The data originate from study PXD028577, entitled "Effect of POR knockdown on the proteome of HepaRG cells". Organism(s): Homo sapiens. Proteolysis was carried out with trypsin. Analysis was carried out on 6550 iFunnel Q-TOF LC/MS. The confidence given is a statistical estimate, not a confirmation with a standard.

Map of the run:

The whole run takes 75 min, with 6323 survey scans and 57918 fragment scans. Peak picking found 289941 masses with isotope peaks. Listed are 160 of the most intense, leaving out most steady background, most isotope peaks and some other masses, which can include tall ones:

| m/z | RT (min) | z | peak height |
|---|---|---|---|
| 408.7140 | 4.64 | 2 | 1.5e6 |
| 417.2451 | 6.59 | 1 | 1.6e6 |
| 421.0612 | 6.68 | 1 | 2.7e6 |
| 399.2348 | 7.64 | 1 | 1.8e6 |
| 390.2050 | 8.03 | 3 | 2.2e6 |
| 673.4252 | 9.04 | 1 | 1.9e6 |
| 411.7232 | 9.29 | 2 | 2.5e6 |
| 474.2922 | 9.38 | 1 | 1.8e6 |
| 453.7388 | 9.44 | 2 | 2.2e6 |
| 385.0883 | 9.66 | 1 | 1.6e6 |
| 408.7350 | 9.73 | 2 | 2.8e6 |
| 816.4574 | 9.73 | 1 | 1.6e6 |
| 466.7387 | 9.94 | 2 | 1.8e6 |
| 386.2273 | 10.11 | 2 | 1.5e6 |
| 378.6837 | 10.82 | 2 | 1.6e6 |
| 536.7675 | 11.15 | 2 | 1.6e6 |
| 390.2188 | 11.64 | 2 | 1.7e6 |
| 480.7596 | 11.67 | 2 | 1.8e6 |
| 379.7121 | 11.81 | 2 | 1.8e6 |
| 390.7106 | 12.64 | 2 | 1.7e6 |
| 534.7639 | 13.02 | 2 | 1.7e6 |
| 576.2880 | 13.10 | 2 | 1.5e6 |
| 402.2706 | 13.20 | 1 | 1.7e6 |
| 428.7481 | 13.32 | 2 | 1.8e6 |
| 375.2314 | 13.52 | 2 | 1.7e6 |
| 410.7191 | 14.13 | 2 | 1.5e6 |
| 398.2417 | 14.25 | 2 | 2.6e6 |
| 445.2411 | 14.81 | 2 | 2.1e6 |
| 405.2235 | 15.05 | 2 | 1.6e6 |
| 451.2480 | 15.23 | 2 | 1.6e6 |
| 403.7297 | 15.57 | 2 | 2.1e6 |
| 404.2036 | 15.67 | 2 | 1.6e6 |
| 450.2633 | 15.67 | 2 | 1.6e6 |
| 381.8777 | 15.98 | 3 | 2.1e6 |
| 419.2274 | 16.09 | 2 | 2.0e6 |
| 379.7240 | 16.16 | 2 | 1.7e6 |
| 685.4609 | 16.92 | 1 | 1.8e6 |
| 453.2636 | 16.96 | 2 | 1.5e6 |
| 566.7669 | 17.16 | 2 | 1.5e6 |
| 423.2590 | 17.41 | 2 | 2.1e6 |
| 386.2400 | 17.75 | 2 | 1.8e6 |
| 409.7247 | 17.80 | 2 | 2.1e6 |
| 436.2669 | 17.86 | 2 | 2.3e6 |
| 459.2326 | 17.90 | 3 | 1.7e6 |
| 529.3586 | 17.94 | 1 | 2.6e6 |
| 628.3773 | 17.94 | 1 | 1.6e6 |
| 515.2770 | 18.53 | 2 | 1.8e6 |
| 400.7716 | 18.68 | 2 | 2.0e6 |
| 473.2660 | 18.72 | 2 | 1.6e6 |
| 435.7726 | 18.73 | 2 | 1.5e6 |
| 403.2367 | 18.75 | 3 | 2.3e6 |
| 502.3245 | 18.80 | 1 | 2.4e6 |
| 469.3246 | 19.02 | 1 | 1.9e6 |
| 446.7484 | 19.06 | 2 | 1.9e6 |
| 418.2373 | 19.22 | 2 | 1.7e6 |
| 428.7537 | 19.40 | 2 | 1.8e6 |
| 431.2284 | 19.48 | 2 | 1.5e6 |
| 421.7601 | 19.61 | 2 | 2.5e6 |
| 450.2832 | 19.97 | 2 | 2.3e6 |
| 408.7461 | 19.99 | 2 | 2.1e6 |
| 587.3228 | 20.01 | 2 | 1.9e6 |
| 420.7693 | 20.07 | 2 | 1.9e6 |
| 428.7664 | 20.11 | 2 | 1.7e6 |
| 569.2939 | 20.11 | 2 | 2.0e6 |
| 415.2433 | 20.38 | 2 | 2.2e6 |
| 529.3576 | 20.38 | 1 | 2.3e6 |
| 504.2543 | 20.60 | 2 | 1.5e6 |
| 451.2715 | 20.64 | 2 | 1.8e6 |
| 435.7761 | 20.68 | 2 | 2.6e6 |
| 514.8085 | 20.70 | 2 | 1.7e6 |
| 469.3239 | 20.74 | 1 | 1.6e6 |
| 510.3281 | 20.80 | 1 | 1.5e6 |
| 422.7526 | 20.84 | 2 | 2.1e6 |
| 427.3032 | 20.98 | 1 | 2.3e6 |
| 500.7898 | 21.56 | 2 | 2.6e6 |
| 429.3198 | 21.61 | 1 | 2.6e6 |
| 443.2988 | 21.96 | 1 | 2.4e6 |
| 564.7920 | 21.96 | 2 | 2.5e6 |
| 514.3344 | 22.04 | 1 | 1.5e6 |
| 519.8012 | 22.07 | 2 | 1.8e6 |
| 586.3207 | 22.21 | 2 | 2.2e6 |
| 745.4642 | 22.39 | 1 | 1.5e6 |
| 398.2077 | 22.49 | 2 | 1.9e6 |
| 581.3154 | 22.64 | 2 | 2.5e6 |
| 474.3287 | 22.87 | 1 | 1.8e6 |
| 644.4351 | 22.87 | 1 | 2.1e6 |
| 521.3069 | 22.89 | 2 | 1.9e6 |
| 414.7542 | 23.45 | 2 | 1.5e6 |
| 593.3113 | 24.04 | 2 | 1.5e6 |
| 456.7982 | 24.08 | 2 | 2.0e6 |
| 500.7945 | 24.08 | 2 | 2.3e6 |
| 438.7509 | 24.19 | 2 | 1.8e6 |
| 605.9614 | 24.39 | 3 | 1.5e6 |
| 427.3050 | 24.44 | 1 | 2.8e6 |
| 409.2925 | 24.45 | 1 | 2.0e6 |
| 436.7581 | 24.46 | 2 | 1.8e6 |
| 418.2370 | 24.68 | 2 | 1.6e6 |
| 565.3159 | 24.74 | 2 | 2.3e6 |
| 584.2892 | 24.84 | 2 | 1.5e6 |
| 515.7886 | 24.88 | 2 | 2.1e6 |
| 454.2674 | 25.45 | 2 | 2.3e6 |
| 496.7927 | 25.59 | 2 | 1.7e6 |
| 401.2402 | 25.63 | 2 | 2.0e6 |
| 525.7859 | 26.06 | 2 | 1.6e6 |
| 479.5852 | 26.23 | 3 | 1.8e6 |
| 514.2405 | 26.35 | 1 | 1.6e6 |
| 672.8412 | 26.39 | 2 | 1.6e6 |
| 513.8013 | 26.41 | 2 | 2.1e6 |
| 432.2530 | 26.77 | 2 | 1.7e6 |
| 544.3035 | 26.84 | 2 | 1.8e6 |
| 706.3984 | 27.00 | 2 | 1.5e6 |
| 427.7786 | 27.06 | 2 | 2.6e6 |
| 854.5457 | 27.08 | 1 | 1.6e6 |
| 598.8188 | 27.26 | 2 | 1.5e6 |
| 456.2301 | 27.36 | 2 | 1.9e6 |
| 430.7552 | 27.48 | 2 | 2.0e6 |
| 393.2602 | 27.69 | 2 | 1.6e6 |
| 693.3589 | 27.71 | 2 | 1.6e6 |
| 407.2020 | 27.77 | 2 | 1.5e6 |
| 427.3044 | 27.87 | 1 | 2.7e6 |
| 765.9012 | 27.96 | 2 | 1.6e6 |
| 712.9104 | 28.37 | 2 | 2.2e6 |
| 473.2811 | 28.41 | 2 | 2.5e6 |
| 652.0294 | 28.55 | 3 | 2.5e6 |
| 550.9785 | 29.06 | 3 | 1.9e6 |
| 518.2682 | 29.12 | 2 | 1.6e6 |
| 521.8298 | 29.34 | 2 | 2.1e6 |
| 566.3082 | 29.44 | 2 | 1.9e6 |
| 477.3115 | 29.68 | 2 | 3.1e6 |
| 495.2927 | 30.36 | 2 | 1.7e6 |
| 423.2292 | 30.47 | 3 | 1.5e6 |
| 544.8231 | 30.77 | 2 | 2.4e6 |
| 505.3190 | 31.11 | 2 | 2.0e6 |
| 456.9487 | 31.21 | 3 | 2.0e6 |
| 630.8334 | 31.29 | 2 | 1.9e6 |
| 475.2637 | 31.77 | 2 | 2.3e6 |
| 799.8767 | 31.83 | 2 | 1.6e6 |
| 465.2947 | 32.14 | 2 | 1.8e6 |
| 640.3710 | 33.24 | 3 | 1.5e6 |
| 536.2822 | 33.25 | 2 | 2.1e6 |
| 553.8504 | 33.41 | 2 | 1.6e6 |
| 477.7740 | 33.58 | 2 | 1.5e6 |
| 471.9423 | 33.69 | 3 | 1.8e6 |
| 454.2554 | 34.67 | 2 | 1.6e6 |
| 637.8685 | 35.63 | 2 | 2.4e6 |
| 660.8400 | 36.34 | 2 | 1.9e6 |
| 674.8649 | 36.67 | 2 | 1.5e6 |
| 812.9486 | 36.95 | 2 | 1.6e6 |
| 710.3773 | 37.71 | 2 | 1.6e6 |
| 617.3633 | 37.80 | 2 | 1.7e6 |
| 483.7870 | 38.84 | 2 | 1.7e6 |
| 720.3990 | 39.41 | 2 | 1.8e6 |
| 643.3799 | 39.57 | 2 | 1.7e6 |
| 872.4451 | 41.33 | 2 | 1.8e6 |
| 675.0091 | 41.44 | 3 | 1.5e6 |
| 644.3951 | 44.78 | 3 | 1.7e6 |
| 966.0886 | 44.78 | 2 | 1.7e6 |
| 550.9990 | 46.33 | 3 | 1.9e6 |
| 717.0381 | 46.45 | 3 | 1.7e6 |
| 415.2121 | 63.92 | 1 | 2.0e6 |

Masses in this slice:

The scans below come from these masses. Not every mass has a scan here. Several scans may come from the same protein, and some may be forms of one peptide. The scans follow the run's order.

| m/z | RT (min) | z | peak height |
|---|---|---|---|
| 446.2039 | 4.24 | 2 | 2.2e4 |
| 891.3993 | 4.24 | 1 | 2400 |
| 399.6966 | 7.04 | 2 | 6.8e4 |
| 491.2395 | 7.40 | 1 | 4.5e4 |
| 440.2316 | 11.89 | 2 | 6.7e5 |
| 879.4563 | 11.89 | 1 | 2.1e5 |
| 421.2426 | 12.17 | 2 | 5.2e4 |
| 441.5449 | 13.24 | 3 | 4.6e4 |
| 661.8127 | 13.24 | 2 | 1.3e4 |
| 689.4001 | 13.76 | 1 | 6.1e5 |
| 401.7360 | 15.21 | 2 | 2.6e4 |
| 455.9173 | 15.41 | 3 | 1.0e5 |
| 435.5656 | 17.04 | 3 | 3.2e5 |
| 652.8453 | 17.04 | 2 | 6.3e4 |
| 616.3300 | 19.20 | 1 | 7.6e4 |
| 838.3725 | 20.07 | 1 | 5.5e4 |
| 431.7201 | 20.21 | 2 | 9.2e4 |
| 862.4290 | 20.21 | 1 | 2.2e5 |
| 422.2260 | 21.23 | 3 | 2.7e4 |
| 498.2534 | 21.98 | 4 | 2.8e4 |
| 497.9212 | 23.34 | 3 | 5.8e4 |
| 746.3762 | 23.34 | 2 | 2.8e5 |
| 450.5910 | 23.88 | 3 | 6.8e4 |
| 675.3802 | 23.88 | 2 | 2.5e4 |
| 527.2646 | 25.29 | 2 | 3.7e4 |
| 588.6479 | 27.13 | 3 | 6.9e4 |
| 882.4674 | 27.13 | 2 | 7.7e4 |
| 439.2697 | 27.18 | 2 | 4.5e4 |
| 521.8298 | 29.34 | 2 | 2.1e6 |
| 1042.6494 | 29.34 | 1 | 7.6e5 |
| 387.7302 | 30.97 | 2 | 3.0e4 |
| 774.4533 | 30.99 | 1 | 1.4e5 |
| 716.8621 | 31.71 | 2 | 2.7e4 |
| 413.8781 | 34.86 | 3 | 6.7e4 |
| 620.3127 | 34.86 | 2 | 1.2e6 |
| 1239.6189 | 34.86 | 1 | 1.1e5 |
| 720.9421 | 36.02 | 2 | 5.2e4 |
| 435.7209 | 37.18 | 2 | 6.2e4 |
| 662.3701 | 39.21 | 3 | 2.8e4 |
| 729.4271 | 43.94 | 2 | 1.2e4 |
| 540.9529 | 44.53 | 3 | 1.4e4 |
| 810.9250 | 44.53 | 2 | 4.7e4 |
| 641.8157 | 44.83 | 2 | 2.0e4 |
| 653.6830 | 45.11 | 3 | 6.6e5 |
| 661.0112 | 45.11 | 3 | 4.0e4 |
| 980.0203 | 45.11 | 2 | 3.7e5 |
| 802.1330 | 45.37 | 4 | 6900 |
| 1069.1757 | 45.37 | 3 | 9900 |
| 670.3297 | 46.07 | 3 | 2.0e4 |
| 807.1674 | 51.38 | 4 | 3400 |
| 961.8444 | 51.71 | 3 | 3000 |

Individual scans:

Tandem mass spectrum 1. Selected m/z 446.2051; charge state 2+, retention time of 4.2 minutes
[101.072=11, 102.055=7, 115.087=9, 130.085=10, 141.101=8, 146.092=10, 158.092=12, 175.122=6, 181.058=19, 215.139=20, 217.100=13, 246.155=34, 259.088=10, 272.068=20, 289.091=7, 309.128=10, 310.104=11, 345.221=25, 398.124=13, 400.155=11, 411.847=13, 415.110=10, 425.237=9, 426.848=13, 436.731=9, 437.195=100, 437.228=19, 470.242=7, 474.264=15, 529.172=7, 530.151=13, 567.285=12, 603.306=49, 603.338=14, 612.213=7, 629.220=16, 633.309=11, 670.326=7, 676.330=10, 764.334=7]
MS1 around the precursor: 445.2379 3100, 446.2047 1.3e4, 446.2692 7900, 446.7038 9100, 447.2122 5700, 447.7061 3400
Putative peptide: QC[Carbamidomethyl]EEVAR, very strong
Protein: Galactokinase (GALK1, P51570)
Explained peaks:
- 101.07: a1
- 102.06: immonium E
- 158.09: y1-NH3
- 175.12: y1
- 246.16: y2
- 272.07: b2-NH3
- 289.09: b2
- 345.22: y3
- 437.20: precursor-H2O^2
- 474.26: y4
- 529.17: b4-H2O
- 530.15: b4-NH3
- 603.31: y5
- 629.22: b5-NH3

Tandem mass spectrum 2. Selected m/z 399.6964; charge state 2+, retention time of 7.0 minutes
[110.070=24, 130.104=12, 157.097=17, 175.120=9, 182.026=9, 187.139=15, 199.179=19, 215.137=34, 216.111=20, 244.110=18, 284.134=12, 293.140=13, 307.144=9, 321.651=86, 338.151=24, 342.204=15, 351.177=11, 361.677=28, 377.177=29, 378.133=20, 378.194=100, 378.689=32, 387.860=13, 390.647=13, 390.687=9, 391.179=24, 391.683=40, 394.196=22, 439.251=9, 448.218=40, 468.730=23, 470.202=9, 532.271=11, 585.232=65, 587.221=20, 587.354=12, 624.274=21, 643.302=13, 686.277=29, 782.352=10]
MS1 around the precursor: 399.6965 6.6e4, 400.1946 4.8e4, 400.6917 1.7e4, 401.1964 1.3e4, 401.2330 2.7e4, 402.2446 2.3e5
Putative peptide: [Carbamyl]-LGHASDR, strong
Protein: Transketolase (TKT, P29401)
Explained peaks:
- 110.07: immonium H
- 157.10: b1
- 175.12: y1
- 284.13: y5-H2O^2
- 293.14: y5^2
- 321.65: y6^2
- 351.18: b3
- 377.18: y3
- 390.69: precursor-H2O^2
- 391.18: precursor-NH3^2
- 448.22: y4
- 624.27: b6

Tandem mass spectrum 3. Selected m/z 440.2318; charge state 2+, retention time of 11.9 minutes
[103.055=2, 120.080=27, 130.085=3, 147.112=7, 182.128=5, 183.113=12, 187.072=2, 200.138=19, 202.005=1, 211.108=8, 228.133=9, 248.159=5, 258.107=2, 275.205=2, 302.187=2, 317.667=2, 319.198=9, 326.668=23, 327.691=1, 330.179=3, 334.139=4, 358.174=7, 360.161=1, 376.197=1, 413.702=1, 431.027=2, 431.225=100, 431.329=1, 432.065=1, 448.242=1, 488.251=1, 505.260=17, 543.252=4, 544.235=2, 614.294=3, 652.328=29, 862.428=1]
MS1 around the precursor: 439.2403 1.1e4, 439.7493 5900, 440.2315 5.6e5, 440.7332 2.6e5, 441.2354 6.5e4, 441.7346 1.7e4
Putative peptide: QVFGEATK, very strong
Protein: Cathepsin D (CTSD, P07339)
Explained peaks:
- 120.08: immonium F
- 130.09: y1-NH3
- 147.11: y1
- 187.07: int. GE
- 200.14: a2
- 211.11: b2-NH3
- 228.13: b2
- 248.16: y2
- 258.11: int. GEA
- 317.67: y6-H2O^2
- 319.20: y3
- 326.67: y6^2
- 334.14: int. FGE
- 358.17: b3-NH3
- 376.20: y7^2
- 431.23: precursor-H2O^2
- 448.24: y4
- 505.26: y5
- 543.25: b5-H2O
- 544.24: b5-NH3
- 614.29: b6-H2O
- 652.33: y6

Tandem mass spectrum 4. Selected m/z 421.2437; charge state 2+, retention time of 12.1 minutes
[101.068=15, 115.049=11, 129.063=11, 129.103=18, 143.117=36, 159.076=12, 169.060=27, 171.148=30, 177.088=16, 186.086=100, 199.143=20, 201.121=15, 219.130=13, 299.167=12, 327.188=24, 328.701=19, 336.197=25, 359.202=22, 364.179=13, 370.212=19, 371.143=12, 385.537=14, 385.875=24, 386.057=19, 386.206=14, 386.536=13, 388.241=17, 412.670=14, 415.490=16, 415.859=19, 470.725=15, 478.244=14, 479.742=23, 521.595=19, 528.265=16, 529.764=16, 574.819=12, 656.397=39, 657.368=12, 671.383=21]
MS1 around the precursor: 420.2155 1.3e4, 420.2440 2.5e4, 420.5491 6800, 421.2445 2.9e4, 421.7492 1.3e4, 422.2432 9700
Putative peptide: QGLALSPR, moderate; GQLALSPR, very weak
Protein: Transmembrane protein 78 (TMEM78, Q5T7P6), if the peptide is right
Explained peaks for the leading candidate:
- 101.07: a1
- 169.06: b2-NH3
- 186.09: b2
- 299.17: b3
- 328.70: y6^2
- 359.20: y3
- 370.21: b4
- 656.40: y6

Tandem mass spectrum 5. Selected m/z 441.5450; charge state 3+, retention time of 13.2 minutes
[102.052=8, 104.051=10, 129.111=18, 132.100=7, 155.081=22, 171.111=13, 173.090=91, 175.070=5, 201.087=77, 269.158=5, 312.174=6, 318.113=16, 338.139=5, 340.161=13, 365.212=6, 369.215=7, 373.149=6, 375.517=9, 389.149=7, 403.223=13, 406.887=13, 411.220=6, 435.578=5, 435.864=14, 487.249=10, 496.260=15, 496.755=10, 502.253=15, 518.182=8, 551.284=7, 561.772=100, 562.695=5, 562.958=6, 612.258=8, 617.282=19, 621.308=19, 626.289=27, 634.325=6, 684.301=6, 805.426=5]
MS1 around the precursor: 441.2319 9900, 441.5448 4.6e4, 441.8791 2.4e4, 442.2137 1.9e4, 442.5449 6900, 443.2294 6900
Putative peptide: AEMDAAIASC[Carbamidomethyl]KR, strong
Protein: Methylmalonate-semialdehyde/malonate-semialdehyde dehydrogenase [acylating], mitochondrial (ALDH6A1, Q02252)
Explained peaks:
- 104.05: immonium M
- 129.11: immonium R
- 173.09: a2
- 201.09: b2
- 389.15: int. MDAA
- 403.22: y7^2
- 435.86: precursor-NH3^3
- 487.25: y9-H2O^2
- 496.26: y9^2
- 518.18: b5
- 561.77: y10^2
- 617.28: y11-H2O^2
- 621.31: y5
- 626.29: y11^2
- 684.30: b7-H2O
- 805.43: y7

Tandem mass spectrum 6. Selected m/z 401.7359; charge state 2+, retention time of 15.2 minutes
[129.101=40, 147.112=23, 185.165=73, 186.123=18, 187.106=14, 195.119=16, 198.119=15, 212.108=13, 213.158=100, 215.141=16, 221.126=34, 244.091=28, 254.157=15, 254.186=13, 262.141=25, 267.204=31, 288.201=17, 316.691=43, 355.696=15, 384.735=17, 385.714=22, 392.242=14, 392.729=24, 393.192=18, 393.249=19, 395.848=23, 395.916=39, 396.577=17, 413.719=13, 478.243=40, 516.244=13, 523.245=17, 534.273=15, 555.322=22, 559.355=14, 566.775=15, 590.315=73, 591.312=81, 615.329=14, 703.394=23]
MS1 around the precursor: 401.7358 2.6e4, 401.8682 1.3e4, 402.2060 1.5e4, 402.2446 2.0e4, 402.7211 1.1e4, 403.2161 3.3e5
Putative peptide: VIAEKDK, weak; VLSLQDK, very weak
Explained peaks for the leading candidate:
- 129.10: y1-H2O
- 147.11: y1
- 185.17: a2
- 213.16: b2
- 262.14: y2
- 392.73: precursor-H2O^2
- 590.32: y5
- 703.39: y6

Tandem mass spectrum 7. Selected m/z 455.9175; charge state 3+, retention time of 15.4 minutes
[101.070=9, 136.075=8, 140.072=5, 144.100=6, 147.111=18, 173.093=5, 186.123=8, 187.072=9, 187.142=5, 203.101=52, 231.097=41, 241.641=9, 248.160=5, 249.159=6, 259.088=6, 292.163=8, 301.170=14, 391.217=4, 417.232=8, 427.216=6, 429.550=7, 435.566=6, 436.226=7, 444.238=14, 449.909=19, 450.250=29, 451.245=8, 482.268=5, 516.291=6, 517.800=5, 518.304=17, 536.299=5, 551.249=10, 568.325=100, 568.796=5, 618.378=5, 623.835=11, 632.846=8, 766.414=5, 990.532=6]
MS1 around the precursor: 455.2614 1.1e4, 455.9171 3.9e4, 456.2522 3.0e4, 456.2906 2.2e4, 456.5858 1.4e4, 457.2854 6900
Putative peptide: TETIRPASVYTK, very strong
Protein: Carnitine O-palmitoyltransferase 2, mitochondrial (CPT2, P23786)
Explained peaks:
- 136.08: immonium Y
- 147.11: y1
- 203.10: a2
- 231.10: b2
- 248.16: y2
- 292.16: b5-H2O^2
- 301.17: b5^2
- 427.22: b4-H2O
- 449.91: precursor-H2O^3
- 517.80: y9^2
- 568.33: y10^2
- 623.84: y11-H2O^2
- 632.85: y11^2

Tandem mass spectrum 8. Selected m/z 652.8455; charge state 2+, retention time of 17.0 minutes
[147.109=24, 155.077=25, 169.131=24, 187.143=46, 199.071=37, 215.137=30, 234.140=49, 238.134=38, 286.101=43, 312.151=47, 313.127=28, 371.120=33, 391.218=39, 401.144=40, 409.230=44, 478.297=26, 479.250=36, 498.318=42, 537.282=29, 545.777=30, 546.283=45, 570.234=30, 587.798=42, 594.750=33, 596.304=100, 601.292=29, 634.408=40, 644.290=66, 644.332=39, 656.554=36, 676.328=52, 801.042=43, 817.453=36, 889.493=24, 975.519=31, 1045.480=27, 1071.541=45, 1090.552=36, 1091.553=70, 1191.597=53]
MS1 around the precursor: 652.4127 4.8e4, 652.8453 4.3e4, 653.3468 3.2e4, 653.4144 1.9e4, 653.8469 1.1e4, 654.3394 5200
Putative peptide: ITDSAGHILYSK, strong
Protein: Transmembrane emp24 domain-containing protein 10 (TMED10, P49755)
Explained peaks:
- 187.14: a2
- 215.14: b2
- 234.14: y2
- 312.15: b3-H2O
- 409.23: y7^2
- 545.78: y10^2
- 596.30: y11^2
- 644.33: precursor-NH3^2
- 817.45: y7
- 975.52: y9
- 1071.54: b10
- 1090.55: y10
- 1191.60: y11

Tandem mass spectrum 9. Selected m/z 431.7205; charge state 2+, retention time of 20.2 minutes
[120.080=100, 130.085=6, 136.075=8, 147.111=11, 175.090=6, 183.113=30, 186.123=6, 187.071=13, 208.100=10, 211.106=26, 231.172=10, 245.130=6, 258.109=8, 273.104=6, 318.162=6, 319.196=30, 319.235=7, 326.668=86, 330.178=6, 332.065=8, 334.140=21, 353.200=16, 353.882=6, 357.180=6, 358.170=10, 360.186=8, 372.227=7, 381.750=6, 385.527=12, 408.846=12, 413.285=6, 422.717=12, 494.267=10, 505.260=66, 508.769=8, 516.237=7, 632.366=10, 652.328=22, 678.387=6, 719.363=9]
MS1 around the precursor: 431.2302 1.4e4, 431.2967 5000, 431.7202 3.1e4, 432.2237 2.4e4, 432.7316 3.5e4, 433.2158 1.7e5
Against scan 3, this peptide measures about 17.02 Da lighter. Shared peaks include that scan's y1, y3, y5, y6 and y6^2. Shifted by that mass: that scan's b2 to 211.11.
Putative peptide: [Gln->pyro-Glu]-QVFGEATK, strong
Protein: Cathepsin D (CTSD, P07339)
Explained peaks:
- 120.08: immonium F
- 130.09: y1-NH3
- 147.11: y1
- 183.11: a2
- 187.07: int. GE
- 211.11: b2
- 258.11: int. GEA
- 319.20: y3
- 326.67: y6^2
- 330.18: a3
- 334.14: int. FGE
- 358.17: b3
- 422.72: precursor-H2O^2
- 505.26: y5
- 652.33: y6

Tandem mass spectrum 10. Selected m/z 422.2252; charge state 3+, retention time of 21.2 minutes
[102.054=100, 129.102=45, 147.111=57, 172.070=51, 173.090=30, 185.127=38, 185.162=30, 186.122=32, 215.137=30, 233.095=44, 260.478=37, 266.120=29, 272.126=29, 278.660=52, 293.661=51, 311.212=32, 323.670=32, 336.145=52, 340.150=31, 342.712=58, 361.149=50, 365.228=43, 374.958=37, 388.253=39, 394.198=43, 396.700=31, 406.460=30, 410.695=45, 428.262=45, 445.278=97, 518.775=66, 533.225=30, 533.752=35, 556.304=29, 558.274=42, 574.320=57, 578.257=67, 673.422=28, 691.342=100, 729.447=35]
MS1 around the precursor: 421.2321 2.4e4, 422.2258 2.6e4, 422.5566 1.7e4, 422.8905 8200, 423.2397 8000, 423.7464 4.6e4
Putative peptide: DLHPDLEGQLK, strong
Protein: UDP-glucose:glycoprotein glucosyltransferase 1 (UGGT1, Q9NYU2)
Explained peaks:
- 102.05: immonium E
- 129.10: y1-H2O
- 147.11: y1
- 278.66: y5-H2O^2
- 388.25: y3
- 410.70: b7^2
- 445.28: y4
- 518.78: y9^2
- 556.30: y5-H2O
- 574.32: y5
- 578.26: b5
- 691.34: b6

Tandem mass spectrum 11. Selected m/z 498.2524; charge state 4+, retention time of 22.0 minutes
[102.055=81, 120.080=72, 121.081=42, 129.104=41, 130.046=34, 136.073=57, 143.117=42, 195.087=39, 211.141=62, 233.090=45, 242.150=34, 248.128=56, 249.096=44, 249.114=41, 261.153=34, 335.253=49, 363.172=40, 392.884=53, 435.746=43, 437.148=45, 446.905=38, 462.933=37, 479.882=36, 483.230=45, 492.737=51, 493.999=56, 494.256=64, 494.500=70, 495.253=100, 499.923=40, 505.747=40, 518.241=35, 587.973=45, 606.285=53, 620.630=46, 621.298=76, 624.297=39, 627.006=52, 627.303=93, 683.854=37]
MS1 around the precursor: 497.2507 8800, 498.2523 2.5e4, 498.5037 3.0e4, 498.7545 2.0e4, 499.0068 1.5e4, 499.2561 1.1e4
Putative peptide: LQFHNVKPEC[Carbamidomethyl]LEAYNK, strong
Protein: Protein NipSnap homolog 2 (NIPSNAP2, O75323)
Explained peaks:
- 102.06: immonium E
- 120.08: immonium F
- 136.07: immonium Y
- 242.15: b2
- 248.13: y4^2
- 261.15: y2
- 494.00: precursor-NH3^4
- 495.25: y4
- 606.29: y5-H2O
- 624.30: y5
- 627.30: b10^2
- 683.85: b11^2

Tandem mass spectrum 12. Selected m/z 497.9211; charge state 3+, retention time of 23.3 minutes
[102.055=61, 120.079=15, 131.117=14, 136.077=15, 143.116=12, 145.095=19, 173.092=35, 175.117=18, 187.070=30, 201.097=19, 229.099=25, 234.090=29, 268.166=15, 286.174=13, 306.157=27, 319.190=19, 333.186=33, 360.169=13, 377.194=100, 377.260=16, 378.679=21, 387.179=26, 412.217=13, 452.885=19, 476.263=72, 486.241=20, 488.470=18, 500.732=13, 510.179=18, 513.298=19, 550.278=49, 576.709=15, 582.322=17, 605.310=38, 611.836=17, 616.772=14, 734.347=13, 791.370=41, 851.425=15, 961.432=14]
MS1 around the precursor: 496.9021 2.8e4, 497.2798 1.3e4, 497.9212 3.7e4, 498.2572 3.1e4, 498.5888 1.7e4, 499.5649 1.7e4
Putative peptide: TALINSTGEEVAMR, very strong
Protein: Prelamin-A/C (LMNA, P02545)
Explained peaks:
- 102.06: immonium E
- 145.10: a2
- 173.09: b2
- 175.12: y1
- 187.07: int. GE
- 268.17: b3-H2O
- 286.17: b3
- 306.16: y2
- 360.17: y3-NH3
- 377.19: y3
- 387.18: y7-H2O^2
- 476.26: y4
- 513.30: b5
- 582.32: b6-H2O
- 605.31: y5
- 734.35: y6
- 791.37: y7
- 961.43: y9-H2O

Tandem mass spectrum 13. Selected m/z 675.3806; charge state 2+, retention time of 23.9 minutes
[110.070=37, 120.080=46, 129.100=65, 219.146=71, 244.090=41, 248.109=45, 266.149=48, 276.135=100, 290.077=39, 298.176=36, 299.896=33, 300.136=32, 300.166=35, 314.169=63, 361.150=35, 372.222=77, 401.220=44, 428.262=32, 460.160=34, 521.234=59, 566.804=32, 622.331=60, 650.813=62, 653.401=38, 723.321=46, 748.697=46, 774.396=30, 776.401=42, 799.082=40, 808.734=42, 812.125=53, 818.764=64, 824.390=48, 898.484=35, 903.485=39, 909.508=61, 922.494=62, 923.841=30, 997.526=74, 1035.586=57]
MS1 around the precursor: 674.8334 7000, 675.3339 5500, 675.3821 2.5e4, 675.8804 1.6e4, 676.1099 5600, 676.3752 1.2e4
Putative peptide: KWLPELVEHAK, strong
Protein: Methylmalonate-semialdehyde/malonate-semialdehyde dehydrogenase [acylating], mitochondrial (ALDH6A1, Q02252)
Explained peaks:
- 110.07: immonium H
- 428.26: b3
- 566.80: b9^2
- 922.49: y8
- 1035.59: y9

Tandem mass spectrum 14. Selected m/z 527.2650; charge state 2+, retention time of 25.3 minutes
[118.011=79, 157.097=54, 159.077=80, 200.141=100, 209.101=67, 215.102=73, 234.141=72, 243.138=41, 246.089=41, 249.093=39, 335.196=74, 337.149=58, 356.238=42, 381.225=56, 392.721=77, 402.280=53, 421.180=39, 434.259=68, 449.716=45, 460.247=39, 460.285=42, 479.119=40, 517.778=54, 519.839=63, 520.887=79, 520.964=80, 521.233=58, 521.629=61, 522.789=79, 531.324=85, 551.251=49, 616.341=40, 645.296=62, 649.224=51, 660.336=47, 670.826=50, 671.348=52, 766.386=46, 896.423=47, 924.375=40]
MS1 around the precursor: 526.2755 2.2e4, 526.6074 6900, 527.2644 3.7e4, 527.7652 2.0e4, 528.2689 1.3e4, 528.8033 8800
Putative peptide: C[Pyro-carbamidomethyl]LEHALTAR, very weak
Protein: Retinol dehydrogenase 5 (RDH5, Q92781), if the peptide is right
Explained peaks:
- 460.29: y4
- 531.32: y5

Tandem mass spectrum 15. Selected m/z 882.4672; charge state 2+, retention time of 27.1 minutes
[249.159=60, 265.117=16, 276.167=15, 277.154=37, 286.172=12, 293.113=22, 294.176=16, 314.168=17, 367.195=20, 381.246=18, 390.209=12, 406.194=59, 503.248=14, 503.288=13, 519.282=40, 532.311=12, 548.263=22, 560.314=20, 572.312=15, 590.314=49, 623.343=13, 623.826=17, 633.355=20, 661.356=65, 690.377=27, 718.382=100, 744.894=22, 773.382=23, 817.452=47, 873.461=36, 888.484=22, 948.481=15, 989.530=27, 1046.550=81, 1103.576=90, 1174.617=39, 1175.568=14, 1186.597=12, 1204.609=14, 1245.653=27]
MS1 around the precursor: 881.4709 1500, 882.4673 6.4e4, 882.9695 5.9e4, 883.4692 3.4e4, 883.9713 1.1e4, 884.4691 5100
Putative peptide: IYELAAGGTAVGTGLNTR, very strong
Protein: Fumarate hydratase, mitochondrial (FH, P07954)
Explained peaks:
- 249.16: a2
- 265.12: int. YE-CO
- 276.17: y2
- 277.15: b2
- 293.11: int. YE
- 314.17: int. ELA
- 390.21: y3
- 406.19: b3
- 503.29: y4
- 519.28: b4
- 560.31: y5
- 572.31: b5-H2O
- 590.31: b5
- 661.36: b6
- 690.38: a7
- 718.38: b7
- 817.45: y8
- 873.46: precursor-H2O^2
- 888.48: y9
- 989.53: y10
- 1046.55: b11
- 1103.58: b12
- 1174.62: y13
- 1186.60: b13-H2O
- 1204.61: b13
- 1245.65: y14

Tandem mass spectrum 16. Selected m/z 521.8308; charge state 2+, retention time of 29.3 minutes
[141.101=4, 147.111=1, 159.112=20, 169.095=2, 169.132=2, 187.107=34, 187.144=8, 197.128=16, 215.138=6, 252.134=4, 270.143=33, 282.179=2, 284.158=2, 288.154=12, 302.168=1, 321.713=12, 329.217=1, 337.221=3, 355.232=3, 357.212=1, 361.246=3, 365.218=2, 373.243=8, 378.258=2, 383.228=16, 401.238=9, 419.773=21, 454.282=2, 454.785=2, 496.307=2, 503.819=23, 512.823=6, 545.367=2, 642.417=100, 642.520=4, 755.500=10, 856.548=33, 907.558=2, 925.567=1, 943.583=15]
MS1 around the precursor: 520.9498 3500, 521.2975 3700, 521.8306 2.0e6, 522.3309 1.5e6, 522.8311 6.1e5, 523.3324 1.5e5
Putative peptide: VSTLPAITLK, very strong
Protein: Cathepsin D (CTSD, P07339)
Explained peaks:
- 147.11: y1
- 159.11: a2
- 169.10: b2-H2O
- 187.11: b2
- 187.14: int. TL-CO
- 197.13: int. TL-H2O
- 215.14: int. TL
- 270.14: b3-H2O
- 282.18: int. LPA
- 284.16: int. STL-H2O
- 288.15: b3
- 302.17: int. STL
- 321.71: y6^2
- 361.25: y3
- 373.24: a4
- 378.26: y7^2
- 383.23: b4-H2O
- 401.24: b4
- 419.77: y8-H2O^2
- 512.82: precursor-H2O^2
- 545.37: y5
- 642.42: y6
- 755.50: y7
- 856.55: y8
- 925.57: y9-H2O
- 943.58: y9

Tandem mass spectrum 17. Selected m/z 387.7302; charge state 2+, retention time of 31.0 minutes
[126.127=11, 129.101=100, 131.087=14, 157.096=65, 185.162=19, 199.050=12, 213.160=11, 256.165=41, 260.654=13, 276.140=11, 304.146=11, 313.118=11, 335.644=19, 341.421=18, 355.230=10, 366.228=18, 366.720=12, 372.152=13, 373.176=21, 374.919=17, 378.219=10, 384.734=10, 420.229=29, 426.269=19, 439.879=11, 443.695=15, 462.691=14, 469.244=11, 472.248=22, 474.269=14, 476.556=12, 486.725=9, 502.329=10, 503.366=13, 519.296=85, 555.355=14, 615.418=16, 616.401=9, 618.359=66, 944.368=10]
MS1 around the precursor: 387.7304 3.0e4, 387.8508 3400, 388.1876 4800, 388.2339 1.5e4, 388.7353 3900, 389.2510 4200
Putative peptide: [Carbamyl]-IVVAMAK, strong
Protein: Enoyl-CoA hydratase, mitochondrial (ECHS1, P30084)
Explained peaks:
- 129.10: a1
- 157.10: b1
- 256.17: b2
- 355.23: b3
- 420.23: y4
- 426.27: b4
- 519.30: y5
- 618.36: y6

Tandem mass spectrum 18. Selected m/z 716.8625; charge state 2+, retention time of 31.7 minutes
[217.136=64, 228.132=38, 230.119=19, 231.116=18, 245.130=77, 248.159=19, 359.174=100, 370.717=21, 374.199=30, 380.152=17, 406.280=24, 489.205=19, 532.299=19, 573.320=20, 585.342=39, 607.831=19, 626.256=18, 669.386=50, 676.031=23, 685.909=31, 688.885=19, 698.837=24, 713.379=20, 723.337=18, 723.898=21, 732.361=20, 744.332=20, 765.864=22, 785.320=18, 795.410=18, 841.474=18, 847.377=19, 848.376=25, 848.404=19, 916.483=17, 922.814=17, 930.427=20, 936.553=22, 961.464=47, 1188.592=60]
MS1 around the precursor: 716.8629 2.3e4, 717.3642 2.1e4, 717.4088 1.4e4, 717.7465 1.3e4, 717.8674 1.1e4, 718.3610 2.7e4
Putative peptide: IMNLIC[Carbamidomethyl]DPDLTK, very strong
Protein: Retinol dehydrogenase 5 (RDH5, Q92781)
Explained peaks:
- 217.14: a2
- 245.13: b2
- 248.16: y2
- 359.17: b3
- 573.32: y5
- 585.34: b5
- 848.38: y7
- 961.46: y8
- 1188.59: y10

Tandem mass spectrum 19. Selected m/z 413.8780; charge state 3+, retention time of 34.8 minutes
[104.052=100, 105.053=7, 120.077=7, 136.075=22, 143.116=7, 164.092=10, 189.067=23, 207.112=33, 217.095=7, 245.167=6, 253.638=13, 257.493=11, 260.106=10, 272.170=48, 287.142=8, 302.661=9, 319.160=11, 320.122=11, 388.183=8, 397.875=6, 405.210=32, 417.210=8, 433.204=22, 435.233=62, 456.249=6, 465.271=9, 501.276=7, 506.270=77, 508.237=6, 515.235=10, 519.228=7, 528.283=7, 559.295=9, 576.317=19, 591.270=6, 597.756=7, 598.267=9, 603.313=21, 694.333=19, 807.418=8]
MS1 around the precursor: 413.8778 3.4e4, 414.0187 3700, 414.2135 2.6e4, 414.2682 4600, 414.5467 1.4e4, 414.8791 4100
Putative peptide: FDGILGMAYPR, very strong
Protein: Cathepsin D (CTSD, P07339)
Explained peaks:
- 104.05: immonium M
- 136.08: immonium Y
- 189.07: int. GM
- 253.64: y4^2
- 260.11: int. GMA
- 272.17: y2
- 319.16: y5^2
- 320.12: b3
- 405.21: a4
- 433.20: b4
- 435.23: y3
- 506.27: y4
- 528.28: b5-H2O
- 603.31: b6
- 694.33: y6
- 807.42: y7

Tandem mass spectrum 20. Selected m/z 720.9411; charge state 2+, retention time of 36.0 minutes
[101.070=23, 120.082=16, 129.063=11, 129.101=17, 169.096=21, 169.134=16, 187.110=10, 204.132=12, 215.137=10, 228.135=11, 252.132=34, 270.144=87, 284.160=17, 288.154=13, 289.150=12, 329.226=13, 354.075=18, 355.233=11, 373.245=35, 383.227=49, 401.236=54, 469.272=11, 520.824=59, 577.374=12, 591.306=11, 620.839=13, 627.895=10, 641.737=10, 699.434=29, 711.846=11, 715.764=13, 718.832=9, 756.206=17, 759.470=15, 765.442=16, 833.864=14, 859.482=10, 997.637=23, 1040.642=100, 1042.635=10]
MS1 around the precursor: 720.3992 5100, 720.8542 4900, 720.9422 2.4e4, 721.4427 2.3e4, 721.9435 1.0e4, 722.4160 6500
Putative peptide: VSTLPAITLK[Carbamyl]LGGK, very weak
Protein: Cathepsin D (CTSD, P07339), if the peptide is right
Explained peaks:
- 129.10: y1-H2O
- 169.10: b2-H2O
- 187.11: b2
- 204.13: y2
- 215.14: int. TL
- 228.14: int. LGG
- 270.14: b3-H2O
- 288.15: b3
- 373.25: a4
- 383.23: b4-H2O
- 401.24: b4
- 520.82: y10^2
- 577.37: y11^2
- 627.90: y12^2
- 759.47: y7
- 765.44: b8-H2O
- 1040.64: y10

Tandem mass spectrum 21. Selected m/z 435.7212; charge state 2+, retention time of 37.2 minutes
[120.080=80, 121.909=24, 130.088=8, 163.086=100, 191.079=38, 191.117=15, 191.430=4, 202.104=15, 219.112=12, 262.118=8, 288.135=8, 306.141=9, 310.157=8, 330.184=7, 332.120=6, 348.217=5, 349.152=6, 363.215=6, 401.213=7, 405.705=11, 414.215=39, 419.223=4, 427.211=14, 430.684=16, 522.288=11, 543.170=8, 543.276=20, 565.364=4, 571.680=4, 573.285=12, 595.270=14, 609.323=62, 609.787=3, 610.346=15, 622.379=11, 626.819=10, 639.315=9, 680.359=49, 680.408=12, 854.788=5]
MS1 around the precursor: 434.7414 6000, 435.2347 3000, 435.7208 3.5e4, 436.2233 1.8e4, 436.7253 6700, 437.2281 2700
Putative peptide: NFSEVFK, moderate
Protein: WD repeat-containing protein WRAP73 (WRAP73, Q9P2S5), if the peptide is right
Explained peaks:
- 120.08: immonium F
- 130.09: y1-NH3
- 262.12: b2
- 332.12: b3-NH3
- 349.15: b3
- 427.21: precursor-NH3^2
- 522.29: y4
- 609.32: y5

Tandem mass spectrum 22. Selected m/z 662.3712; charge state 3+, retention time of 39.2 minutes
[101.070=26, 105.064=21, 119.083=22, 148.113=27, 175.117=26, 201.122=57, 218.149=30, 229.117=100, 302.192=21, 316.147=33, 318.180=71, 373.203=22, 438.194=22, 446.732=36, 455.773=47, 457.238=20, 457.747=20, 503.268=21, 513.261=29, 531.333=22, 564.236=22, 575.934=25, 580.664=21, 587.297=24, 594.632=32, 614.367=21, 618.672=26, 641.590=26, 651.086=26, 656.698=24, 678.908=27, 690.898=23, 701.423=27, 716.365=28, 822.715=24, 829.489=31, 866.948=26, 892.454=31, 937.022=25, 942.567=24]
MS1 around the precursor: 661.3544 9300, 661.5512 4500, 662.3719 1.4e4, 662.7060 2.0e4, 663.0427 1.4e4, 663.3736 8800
Putative peptide: IDSLSAQLSQLQKQLAAK[Carbamyl], very weak; IDSLSAQLSQLQK[Carbamyl]QLAAK, very weak
Protein: Prelamin-A/C (LMNA, P02545), if the peptide is right
Explained peaks for the leading candidate:
- 101.07: immonium Q
- 201.12: a2
- 229.12: b2
- 316.15: b3
- 457.24: int. QLSQ
- 587.30: b6
- 656.70: precursor-NH3^3
- 690.90: y12-H2O^2
- 701.42: y6
- 829.49: y7
- 942.57: y8

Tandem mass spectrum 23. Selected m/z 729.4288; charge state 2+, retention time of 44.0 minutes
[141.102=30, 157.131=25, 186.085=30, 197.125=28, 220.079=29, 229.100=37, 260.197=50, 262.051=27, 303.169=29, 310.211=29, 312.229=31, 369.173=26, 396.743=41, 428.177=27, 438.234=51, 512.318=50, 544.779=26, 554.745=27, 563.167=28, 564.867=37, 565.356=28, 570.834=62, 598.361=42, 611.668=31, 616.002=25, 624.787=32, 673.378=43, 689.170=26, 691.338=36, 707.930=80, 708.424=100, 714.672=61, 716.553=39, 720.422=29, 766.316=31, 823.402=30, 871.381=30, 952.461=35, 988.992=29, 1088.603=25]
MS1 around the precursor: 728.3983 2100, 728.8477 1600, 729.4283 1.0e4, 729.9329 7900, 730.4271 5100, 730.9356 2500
Putative peptide: no peptide assigned

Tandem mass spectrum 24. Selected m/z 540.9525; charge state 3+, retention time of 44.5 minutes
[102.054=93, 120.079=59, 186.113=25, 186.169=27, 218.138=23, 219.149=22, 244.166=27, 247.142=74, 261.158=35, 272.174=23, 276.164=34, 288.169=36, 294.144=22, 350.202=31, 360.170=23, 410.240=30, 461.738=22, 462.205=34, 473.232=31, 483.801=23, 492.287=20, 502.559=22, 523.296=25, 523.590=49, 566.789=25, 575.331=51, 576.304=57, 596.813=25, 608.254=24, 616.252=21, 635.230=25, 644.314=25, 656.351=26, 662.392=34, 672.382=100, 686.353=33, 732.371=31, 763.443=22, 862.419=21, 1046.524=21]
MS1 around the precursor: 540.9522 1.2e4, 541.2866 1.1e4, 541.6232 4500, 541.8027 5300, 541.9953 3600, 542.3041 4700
Putative peptide: VFEISPFEPWITR, very strong
Protein: NADH dehydrogenase [ubiquinone] 1 alpha subcomplex subunit 9, mitochondrial (NDUFA9, Q16795)
Explained peaks:
- 102.05: immonium E
- 120.08: immonium F
- 219.15: a2
- 247.14: b2
- 276.16: y2
- 288.17: y4^2
- 566.79: y9^2
- 575.33: y4
- 576.30: b5
- 672.38: y5
- 1046.52: b9

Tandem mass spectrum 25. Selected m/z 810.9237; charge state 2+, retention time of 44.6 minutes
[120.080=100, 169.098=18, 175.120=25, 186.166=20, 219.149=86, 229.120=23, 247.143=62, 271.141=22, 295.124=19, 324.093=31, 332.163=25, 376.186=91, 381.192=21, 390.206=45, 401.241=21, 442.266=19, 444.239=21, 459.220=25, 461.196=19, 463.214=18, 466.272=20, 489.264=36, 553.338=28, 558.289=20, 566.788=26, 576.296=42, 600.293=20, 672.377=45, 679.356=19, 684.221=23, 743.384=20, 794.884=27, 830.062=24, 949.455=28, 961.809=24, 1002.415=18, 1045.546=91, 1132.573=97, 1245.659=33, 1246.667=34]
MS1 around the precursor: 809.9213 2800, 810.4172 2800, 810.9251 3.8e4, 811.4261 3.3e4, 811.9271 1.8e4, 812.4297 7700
Same neutral mass as scan 24, in a different charge state and at about the same time. The peaks in common include that scan's b2, b5, y5 and y9^2.
Putative peptide: VFEISPFEPWITR, very strong
Protein: NADH dehydrogenase [ubiquinone] 1 alpha subcomplex subunit 9, mitochondrial (NDUFA9, Q16795)
Explained peaks:
- 120.08: immonium F
- 175.12: y1
- 219.15: a2
- 247.14: b2
- 376.19: b3
- 489.26: b4
- 558.29: b5-H2O
- 566.79: y9^2
- 576.30: b5
- 672.38: y5
- 679.36: y11-NH3^2
- 949.46: b8
- 1045.55: y8
- 1132.57: y9
- 1245.66: y10
- 1246.67: y10+i

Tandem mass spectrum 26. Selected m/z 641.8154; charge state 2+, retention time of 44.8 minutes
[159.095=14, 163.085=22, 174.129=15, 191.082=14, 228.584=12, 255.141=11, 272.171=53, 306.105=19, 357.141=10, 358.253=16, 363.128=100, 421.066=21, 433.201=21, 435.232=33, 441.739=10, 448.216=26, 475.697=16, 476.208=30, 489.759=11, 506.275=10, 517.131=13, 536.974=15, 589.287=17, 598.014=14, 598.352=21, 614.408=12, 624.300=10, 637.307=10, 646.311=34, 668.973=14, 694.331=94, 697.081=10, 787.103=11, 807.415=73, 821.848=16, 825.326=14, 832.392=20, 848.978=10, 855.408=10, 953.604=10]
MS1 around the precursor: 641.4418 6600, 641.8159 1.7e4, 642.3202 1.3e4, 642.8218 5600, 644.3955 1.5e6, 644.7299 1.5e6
Relative to scan 19, this peptide measures about 43.00 Da heavier. Shared peaks include that scan's y2, y3, y4, y6 and y7. Shifted by that mass: scan 19's b3 to 363.13, b4 to 476.21, b6 to 646.31.
Putative peptide: [Carbamyl]-FDGILGMAYPR, strong
Protein: Cathepsin D (CTSD, P07339)
Explained peaks:
- 163.09: a1
- 191.08: b1
- 255.14: y2-NH3
- 272.17: y2
- 306.11: b2
- 363.13: b3
- 435.23: y3
- 448.22: a4
- 476.21: b4
- 506.28: y4
- 589.29: b5
- 637.31: y5
- 646.31: b6
- 694.33: y6
- 807.42: y7

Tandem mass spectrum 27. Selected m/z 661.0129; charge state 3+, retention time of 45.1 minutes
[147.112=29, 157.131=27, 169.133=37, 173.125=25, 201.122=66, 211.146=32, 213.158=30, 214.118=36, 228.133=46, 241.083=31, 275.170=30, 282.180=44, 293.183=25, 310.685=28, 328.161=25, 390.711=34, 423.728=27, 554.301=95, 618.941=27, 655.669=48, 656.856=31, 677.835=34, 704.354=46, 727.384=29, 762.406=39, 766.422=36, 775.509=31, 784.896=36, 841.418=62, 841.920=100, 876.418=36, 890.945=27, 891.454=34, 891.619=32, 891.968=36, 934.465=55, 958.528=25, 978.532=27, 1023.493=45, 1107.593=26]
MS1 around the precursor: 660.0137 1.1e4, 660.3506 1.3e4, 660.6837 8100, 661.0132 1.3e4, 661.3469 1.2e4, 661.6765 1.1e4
Putative peptide: no confident match

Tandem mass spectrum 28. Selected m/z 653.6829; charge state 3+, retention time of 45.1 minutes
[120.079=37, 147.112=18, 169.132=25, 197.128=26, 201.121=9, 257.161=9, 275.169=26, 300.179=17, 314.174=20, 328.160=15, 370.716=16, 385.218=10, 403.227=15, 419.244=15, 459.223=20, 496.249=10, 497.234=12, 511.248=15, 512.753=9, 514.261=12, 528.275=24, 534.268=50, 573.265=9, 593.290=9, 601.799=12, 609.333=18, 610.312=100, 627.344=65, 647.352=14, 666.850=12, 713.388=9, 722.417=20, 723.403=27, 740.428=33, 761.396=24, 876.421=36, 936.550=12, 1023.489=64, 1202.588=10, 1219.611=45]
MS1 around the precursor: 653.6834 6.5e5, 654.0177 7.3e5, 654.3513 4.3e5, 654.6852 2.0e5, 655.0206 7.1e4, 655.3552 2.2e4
Putative peptide: ISVNNVLPVFDNLMQQK, very strong
Protein: Cathepsin D (CTSD, P07339)
Explained peaks:
- 120.08: immonium F
- 147.11: y1
- 169.13: int. PV-CO
- 197.13: int. PV
- 201.12: b2
- 257.16: y2-H2O
- 275.17: y2
- 328.16: int. VNN
- 385.22: y3-H2O
- 403.23: y3
- 459.22: int. PVFD
- 511.25: b5-NH3
- 528.28: b5
- 534.27: y4
- 573.27: int. PVFDN
- 601.80: y10-NH3^2
- 609.33: b6-H2O
- 610.31: y10^2
- 627.34: b6
- 647.35: y5
- 666.85: y11^2
- 722.42: b7-H2O
- 723.40: b7-NH3
- 740.43: b7
- 761.40: y6
- 876.42: y7
- 936.55: b9
- 1023.49: y8
- 1202.59: y10-NH3
- 1219.61: y10

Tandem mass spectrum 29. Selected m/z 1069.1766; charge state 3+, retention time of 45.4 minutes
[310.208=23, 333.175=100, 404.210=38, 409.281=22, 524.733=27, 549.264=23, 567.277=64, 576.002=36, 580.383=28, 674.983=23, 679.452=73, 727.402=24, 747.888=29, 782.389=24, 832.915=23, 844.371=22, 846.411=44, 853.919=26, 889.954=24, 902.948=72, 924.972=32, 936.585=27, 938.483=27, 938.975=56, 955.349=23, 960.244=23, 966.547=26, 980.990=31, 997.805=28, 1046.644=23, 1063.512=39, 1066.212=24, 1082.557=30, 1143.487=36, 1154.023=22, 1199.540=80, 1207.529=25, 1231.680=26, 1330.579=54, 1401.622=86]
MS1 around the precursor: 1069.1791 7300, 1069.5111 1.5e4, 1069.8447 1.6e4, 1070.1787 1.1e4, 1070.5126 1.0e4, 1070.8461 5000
Putative peptide: KPVIAAVNGYAFGGGC[Carbamidomethyl]ELAMMC[Carbamidomethyl]DIIYAGEK, strong
Protein: Enoyl-CoA hydratase, mitochondrial (ECHS1, P30084)
Explained peaks:
- 333.18: y3
- 404.21: y4
- 549.26: y5-H2O
- 567.28: y5
- 580.38: b6
- 679.45: b7
- 846.41: b17^2
- 902.95: b18^2
- 938.48: b19^2
- 1063.51: precursor-NH3^3
- 1199.54: y10
- 1231.68: b12
- 1330.58: y11
- 1401.62: y12

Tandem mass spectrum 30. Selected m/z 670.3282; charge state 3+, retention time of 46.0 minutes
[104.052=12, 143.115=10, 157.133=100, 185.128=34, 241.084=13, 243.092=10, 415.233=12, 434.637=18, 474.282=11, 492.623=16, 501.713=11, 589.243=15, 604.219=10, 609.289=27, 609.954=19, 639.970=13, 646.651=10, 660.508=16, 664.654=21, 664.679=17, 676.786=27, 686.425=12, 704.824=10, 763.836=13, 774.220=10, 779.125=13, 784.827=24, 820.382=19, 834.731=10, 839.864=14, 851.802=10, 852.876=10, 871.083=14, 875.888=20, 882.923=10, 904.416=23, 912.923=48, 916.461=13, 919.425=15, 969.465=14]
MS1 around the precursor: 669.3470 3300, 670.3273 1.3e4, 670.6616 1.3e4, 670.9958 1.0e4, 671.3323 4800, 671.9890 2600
Putative peptide: ALNALC[Carbamidomethyl]DGLIDELNQALK, carrying a calcium ion in place of two protons (+37.947 Da) at an undetermined site, very weak
Protein: Enoyl-CoA hydratase, mitochondrial (ECHS1, P30084), if the peptide is right
Explained peaks:
- 157.13: a2
- 185.13: b2
- 664.65: precursor-NH3^3
- 763.84: y13^2
- 820.38: y14^2
- 904.42: y16-NH3^2
- 912.92: y16^2
- 969.47: y17^2

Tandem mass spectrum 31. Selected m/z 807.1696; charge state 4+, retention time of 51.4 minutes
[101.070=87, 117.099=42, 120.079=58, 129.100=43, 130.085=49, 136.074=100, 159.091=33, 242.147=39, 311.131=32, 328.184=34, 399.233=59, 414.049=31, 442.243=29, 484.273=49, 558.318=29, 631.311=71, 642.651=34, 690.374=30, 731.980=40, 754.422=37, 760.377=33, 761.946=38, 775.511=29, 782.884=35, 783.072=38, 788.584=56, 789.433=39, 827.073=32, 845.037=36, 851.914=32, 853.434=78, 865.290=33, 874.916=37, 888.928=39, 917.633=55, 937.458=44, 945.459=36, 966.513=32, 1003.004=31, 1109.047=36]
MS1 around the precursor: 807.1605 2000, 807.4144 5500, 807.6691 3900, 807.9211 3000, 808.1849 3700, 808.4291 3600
Putative peptide: ESWHGKPLPK[Carbamyl]NMAEQIIQEIYSQIQSK, very weak; ESWHGK[Carbamyl]PLPKNMAEQIIQEIYSQIQSK, very weak; [Carbamyl]-ESWHGKPLPKNMAEQIIQEIYSQIQSK, very weak
Protein: Transketolase (TKT, P29401), if the peptide is right
Explained peaks for the leading candidate:
- 101.07: immonium Q
- 129.10: y1-H2O
- 130.09: y1-NH3
- 136.07: immonium Y
- 159.09: immonium W
- 484.27: int. EQII
- 690.37: y6
- 760.38: b13^2
- 789.43: y13^2
- 853.43: y7
- 888.93: b15^2
- 945.46: b16^2
- 966.51: y8
- 1003.00: y17-H2O^2

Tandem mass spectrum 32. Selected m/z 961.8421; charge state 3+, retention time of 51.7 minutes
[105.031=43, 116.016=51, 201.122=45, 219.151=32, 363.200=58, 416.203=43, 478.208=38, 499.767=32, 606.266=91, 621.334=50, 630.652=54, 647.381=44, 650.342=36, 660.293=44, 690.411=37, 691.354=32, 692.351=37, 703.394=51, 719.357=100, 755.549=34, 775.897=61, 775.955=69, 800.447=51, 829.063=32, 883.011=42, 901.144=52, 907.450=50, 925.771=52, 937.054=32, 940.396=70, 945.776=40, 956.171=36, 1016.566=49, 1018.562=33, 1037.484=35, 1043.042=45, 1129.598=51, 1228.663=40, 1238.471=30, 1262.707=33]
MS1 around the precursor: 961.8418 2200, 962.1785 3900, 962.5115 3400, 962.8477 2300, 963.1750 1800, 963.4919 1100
Putative peptide: FVC[Carbamidomethyl]AQLPNPVLESISVIDTPGILSGEK, strong
Protein: EH domain-containing protein 3 (EHD3, Q9NZN3)
Explained peaks:
- 219.15: a2
- 478.21: b4
- 606.27: b5
- 650.34: int. PNPVLE
- 691.35: a6
- 703.39: y7
- 719.36: b6
- 800.45: y8
- 956.17: precursor-NH3^3
- 1129.60: y11
- 1228.66: y12

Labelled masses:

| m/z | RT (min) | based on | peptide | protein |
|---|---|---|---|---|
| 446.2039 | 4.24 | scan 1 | QC[Carbamidomethyl]EEVAR | GALK1 |
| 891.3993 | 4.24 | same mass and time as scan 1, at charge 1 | QC[Carbamidomethyl]EEVAR | GALK1 |
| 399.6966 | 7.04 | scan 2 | [Carbamyl]-LGHASDR | TKT |
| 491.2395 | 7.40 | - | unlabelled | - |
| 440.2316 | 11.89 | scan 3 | QVFGEATK | CTSD |
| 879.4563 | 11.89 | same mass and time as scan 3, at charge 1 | QVFGEATK | CTSD |
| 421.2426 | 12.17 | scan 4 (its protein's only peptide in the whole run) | QGLALSPR (uncertain) | TMEM78, if the peptide is right (rests on one peptide) |
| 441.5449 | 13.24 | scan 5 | AEMDAAIASC[Carbamidomethyl]KR | ALDH6A1 |
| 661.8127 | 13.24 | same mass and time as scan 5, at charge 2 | AEMDAAIASC[Carbamidomethyl]KR | ALDH6A1 |
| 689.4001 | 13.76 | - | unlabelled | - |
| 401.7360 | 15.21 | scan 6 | VIAEKDK (uncertain) | - |
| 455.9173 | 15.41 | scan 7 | TETIRPASVYTK | CPT2 |
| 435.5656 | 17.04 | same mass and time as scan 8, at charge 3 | ITDSAGHILYSK | TMED10 |
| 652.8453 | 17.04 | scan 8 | ITDSAGHILYSK | TMED10 |
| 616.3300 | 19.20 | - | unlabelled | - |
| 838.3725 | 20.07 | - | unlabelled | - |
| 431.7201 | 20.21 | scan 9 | [Gln->pyro-Glu]-QVFGEATK | CTSD |
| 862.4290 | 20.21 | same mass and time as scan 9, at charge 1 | [Gln->pyro-Glu]-QVFGEATK | CTSD |
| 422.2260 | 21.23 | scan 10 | DLHPDLEGQLK | UGGT1 |
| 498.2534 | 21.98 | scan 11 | LQFHNVKPEC[Carbamidomethyl]LEAYNK | NIPSNAP2 |
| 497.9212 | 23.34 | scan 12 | TALINSTGEEVAMR | LMNA |
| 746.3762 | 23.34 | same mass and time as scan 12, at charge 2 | TALINSTGEEVAMR | LMNA |
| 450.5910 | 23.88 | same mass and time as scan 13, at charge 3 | KWLPELVEHAK | ALDH6A1 |
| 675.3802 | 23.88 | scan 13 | KWLPELVEHAK | ALDH6A1 |
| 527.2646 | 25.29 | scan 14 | C[Pyro-carbamidomethyl]LEHALTAR (only a guess) | RDH5, if the peptide is right |
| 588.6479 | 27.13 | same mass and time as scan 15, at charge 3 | IYELAAGGTAVGTGLNTR | FH |
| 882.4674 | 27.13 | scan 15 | IYELAAGGTAVGTGLNTR | FH |
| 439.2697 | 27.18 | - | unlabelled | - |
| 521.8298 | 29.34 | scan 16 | VSTLPAITLK | CTSD |
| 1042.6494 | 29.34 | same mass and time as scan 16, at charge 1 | VSTLPAITLK | CTSD |
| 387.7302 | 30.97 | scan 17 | [Carbamyl]-IVVAMAK | ECHS1 |
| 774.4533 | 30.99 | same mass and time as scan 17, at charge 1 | [Carbamyl]-IVVAMAK | ECHS1 |
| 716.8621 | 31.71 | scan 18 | IMNLIC[Carbamidomethyl]DPDLTK | RDH5 |
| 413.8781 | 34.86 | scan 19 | FDGILGMAYPR | CTSD |
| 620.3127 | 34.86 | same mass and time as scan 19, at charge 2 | FDGILGMAYPR | CTSD |
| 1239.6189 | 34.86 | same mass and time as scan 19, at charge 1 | FDGILGMAYPR | CTSD |
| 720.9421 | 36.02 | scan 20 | VSTLPAITLK[Carbamyl]LGGK (only a guess) | CTSD, if the peptide is right |
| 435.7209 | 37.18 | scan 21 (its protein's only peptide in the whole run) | NFSEVFK (uncertain) | WRAP73, if the peptide is right (rests on one peptide) |
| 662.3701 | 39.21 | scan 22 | IDSLSAQLSQLQKQLAAK[Carbamyl] (only a guess) | LMNA, if the peptide is right |
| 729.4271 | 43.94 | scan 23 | unlabelled | - |
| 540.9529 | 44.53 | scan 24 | VFEISPFEPWITR | NDUFA9 |
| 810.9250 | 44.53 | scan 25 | VFEISPFEPWITR | NDUFA9 |
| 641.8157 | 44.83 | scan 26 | [Carbamyl]-FDGILGMAYPR | CTSD |
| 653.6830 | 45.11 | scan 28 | ISVNNVLPVFDNLMQQK | CTSD |
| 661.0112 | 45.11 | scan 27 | unlabelled | - |
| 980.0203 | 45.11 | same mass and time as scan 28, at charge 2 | ISVNNVLPVFDNLMQQK | CTSD |
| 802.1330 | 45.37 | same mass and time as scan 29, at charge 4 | KPVIAAVNGYAFGGGC[Carbamidomethyl]ELAMMC[Carbamidomethyl]DIIYAGEK | ECHS1 |
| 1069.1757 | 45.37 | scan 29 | KPVIAAVNGYAFGGGC[Carbamidomethyl]ELAMMC[Carbamidomethyl]DIIYAGEK | ECHS1 |
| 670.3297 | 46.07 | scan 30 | ALNALC[Carbamidomethyl]DGLIDELNQALK and a calcium ion in place of two protons (+37.947 Da), position not fixed by the fragments (only a guess) | ECHS1, if the peptide is right |
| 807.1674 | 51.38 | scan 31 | ESWHGKPLPK[Carbamyl]NMAEQIIQEIYSQIQSK (only a guess) | TKT, if the peptide is right |
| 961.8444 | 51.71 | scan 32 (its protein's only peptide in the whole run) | FVC[Carbamidomethyl]AQLPNPVLESISVIDTPGILSGEK | EHD3 (rests on one peptide) |

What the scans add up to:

- Scans 3, 9, 16, 19, 26 and 28: 4 peptides of Cathepsin D (CTSD, P07339). These scans cover residues 177-184, 195-222 and 332-341 of its 412 residues. Scan 20 may belong here too.
- Scans 5 and 13: 2 peptides of Methylmalonate-semialdehyde/malonate-semialdehyde dehydrogenase [acylating], mitochondrial (ALDH6A1, Q02252). These scans cover residues 77-88 and 331-341 of its 535 residues.
- Scans 17 and 29: 2 peptides of Enoyl-CoA hydratase, mitochondrial (ECHS1, P30084). These scans cover residues 128-157 and 235-241 of its 290 residues. Scan 30 may belong here too.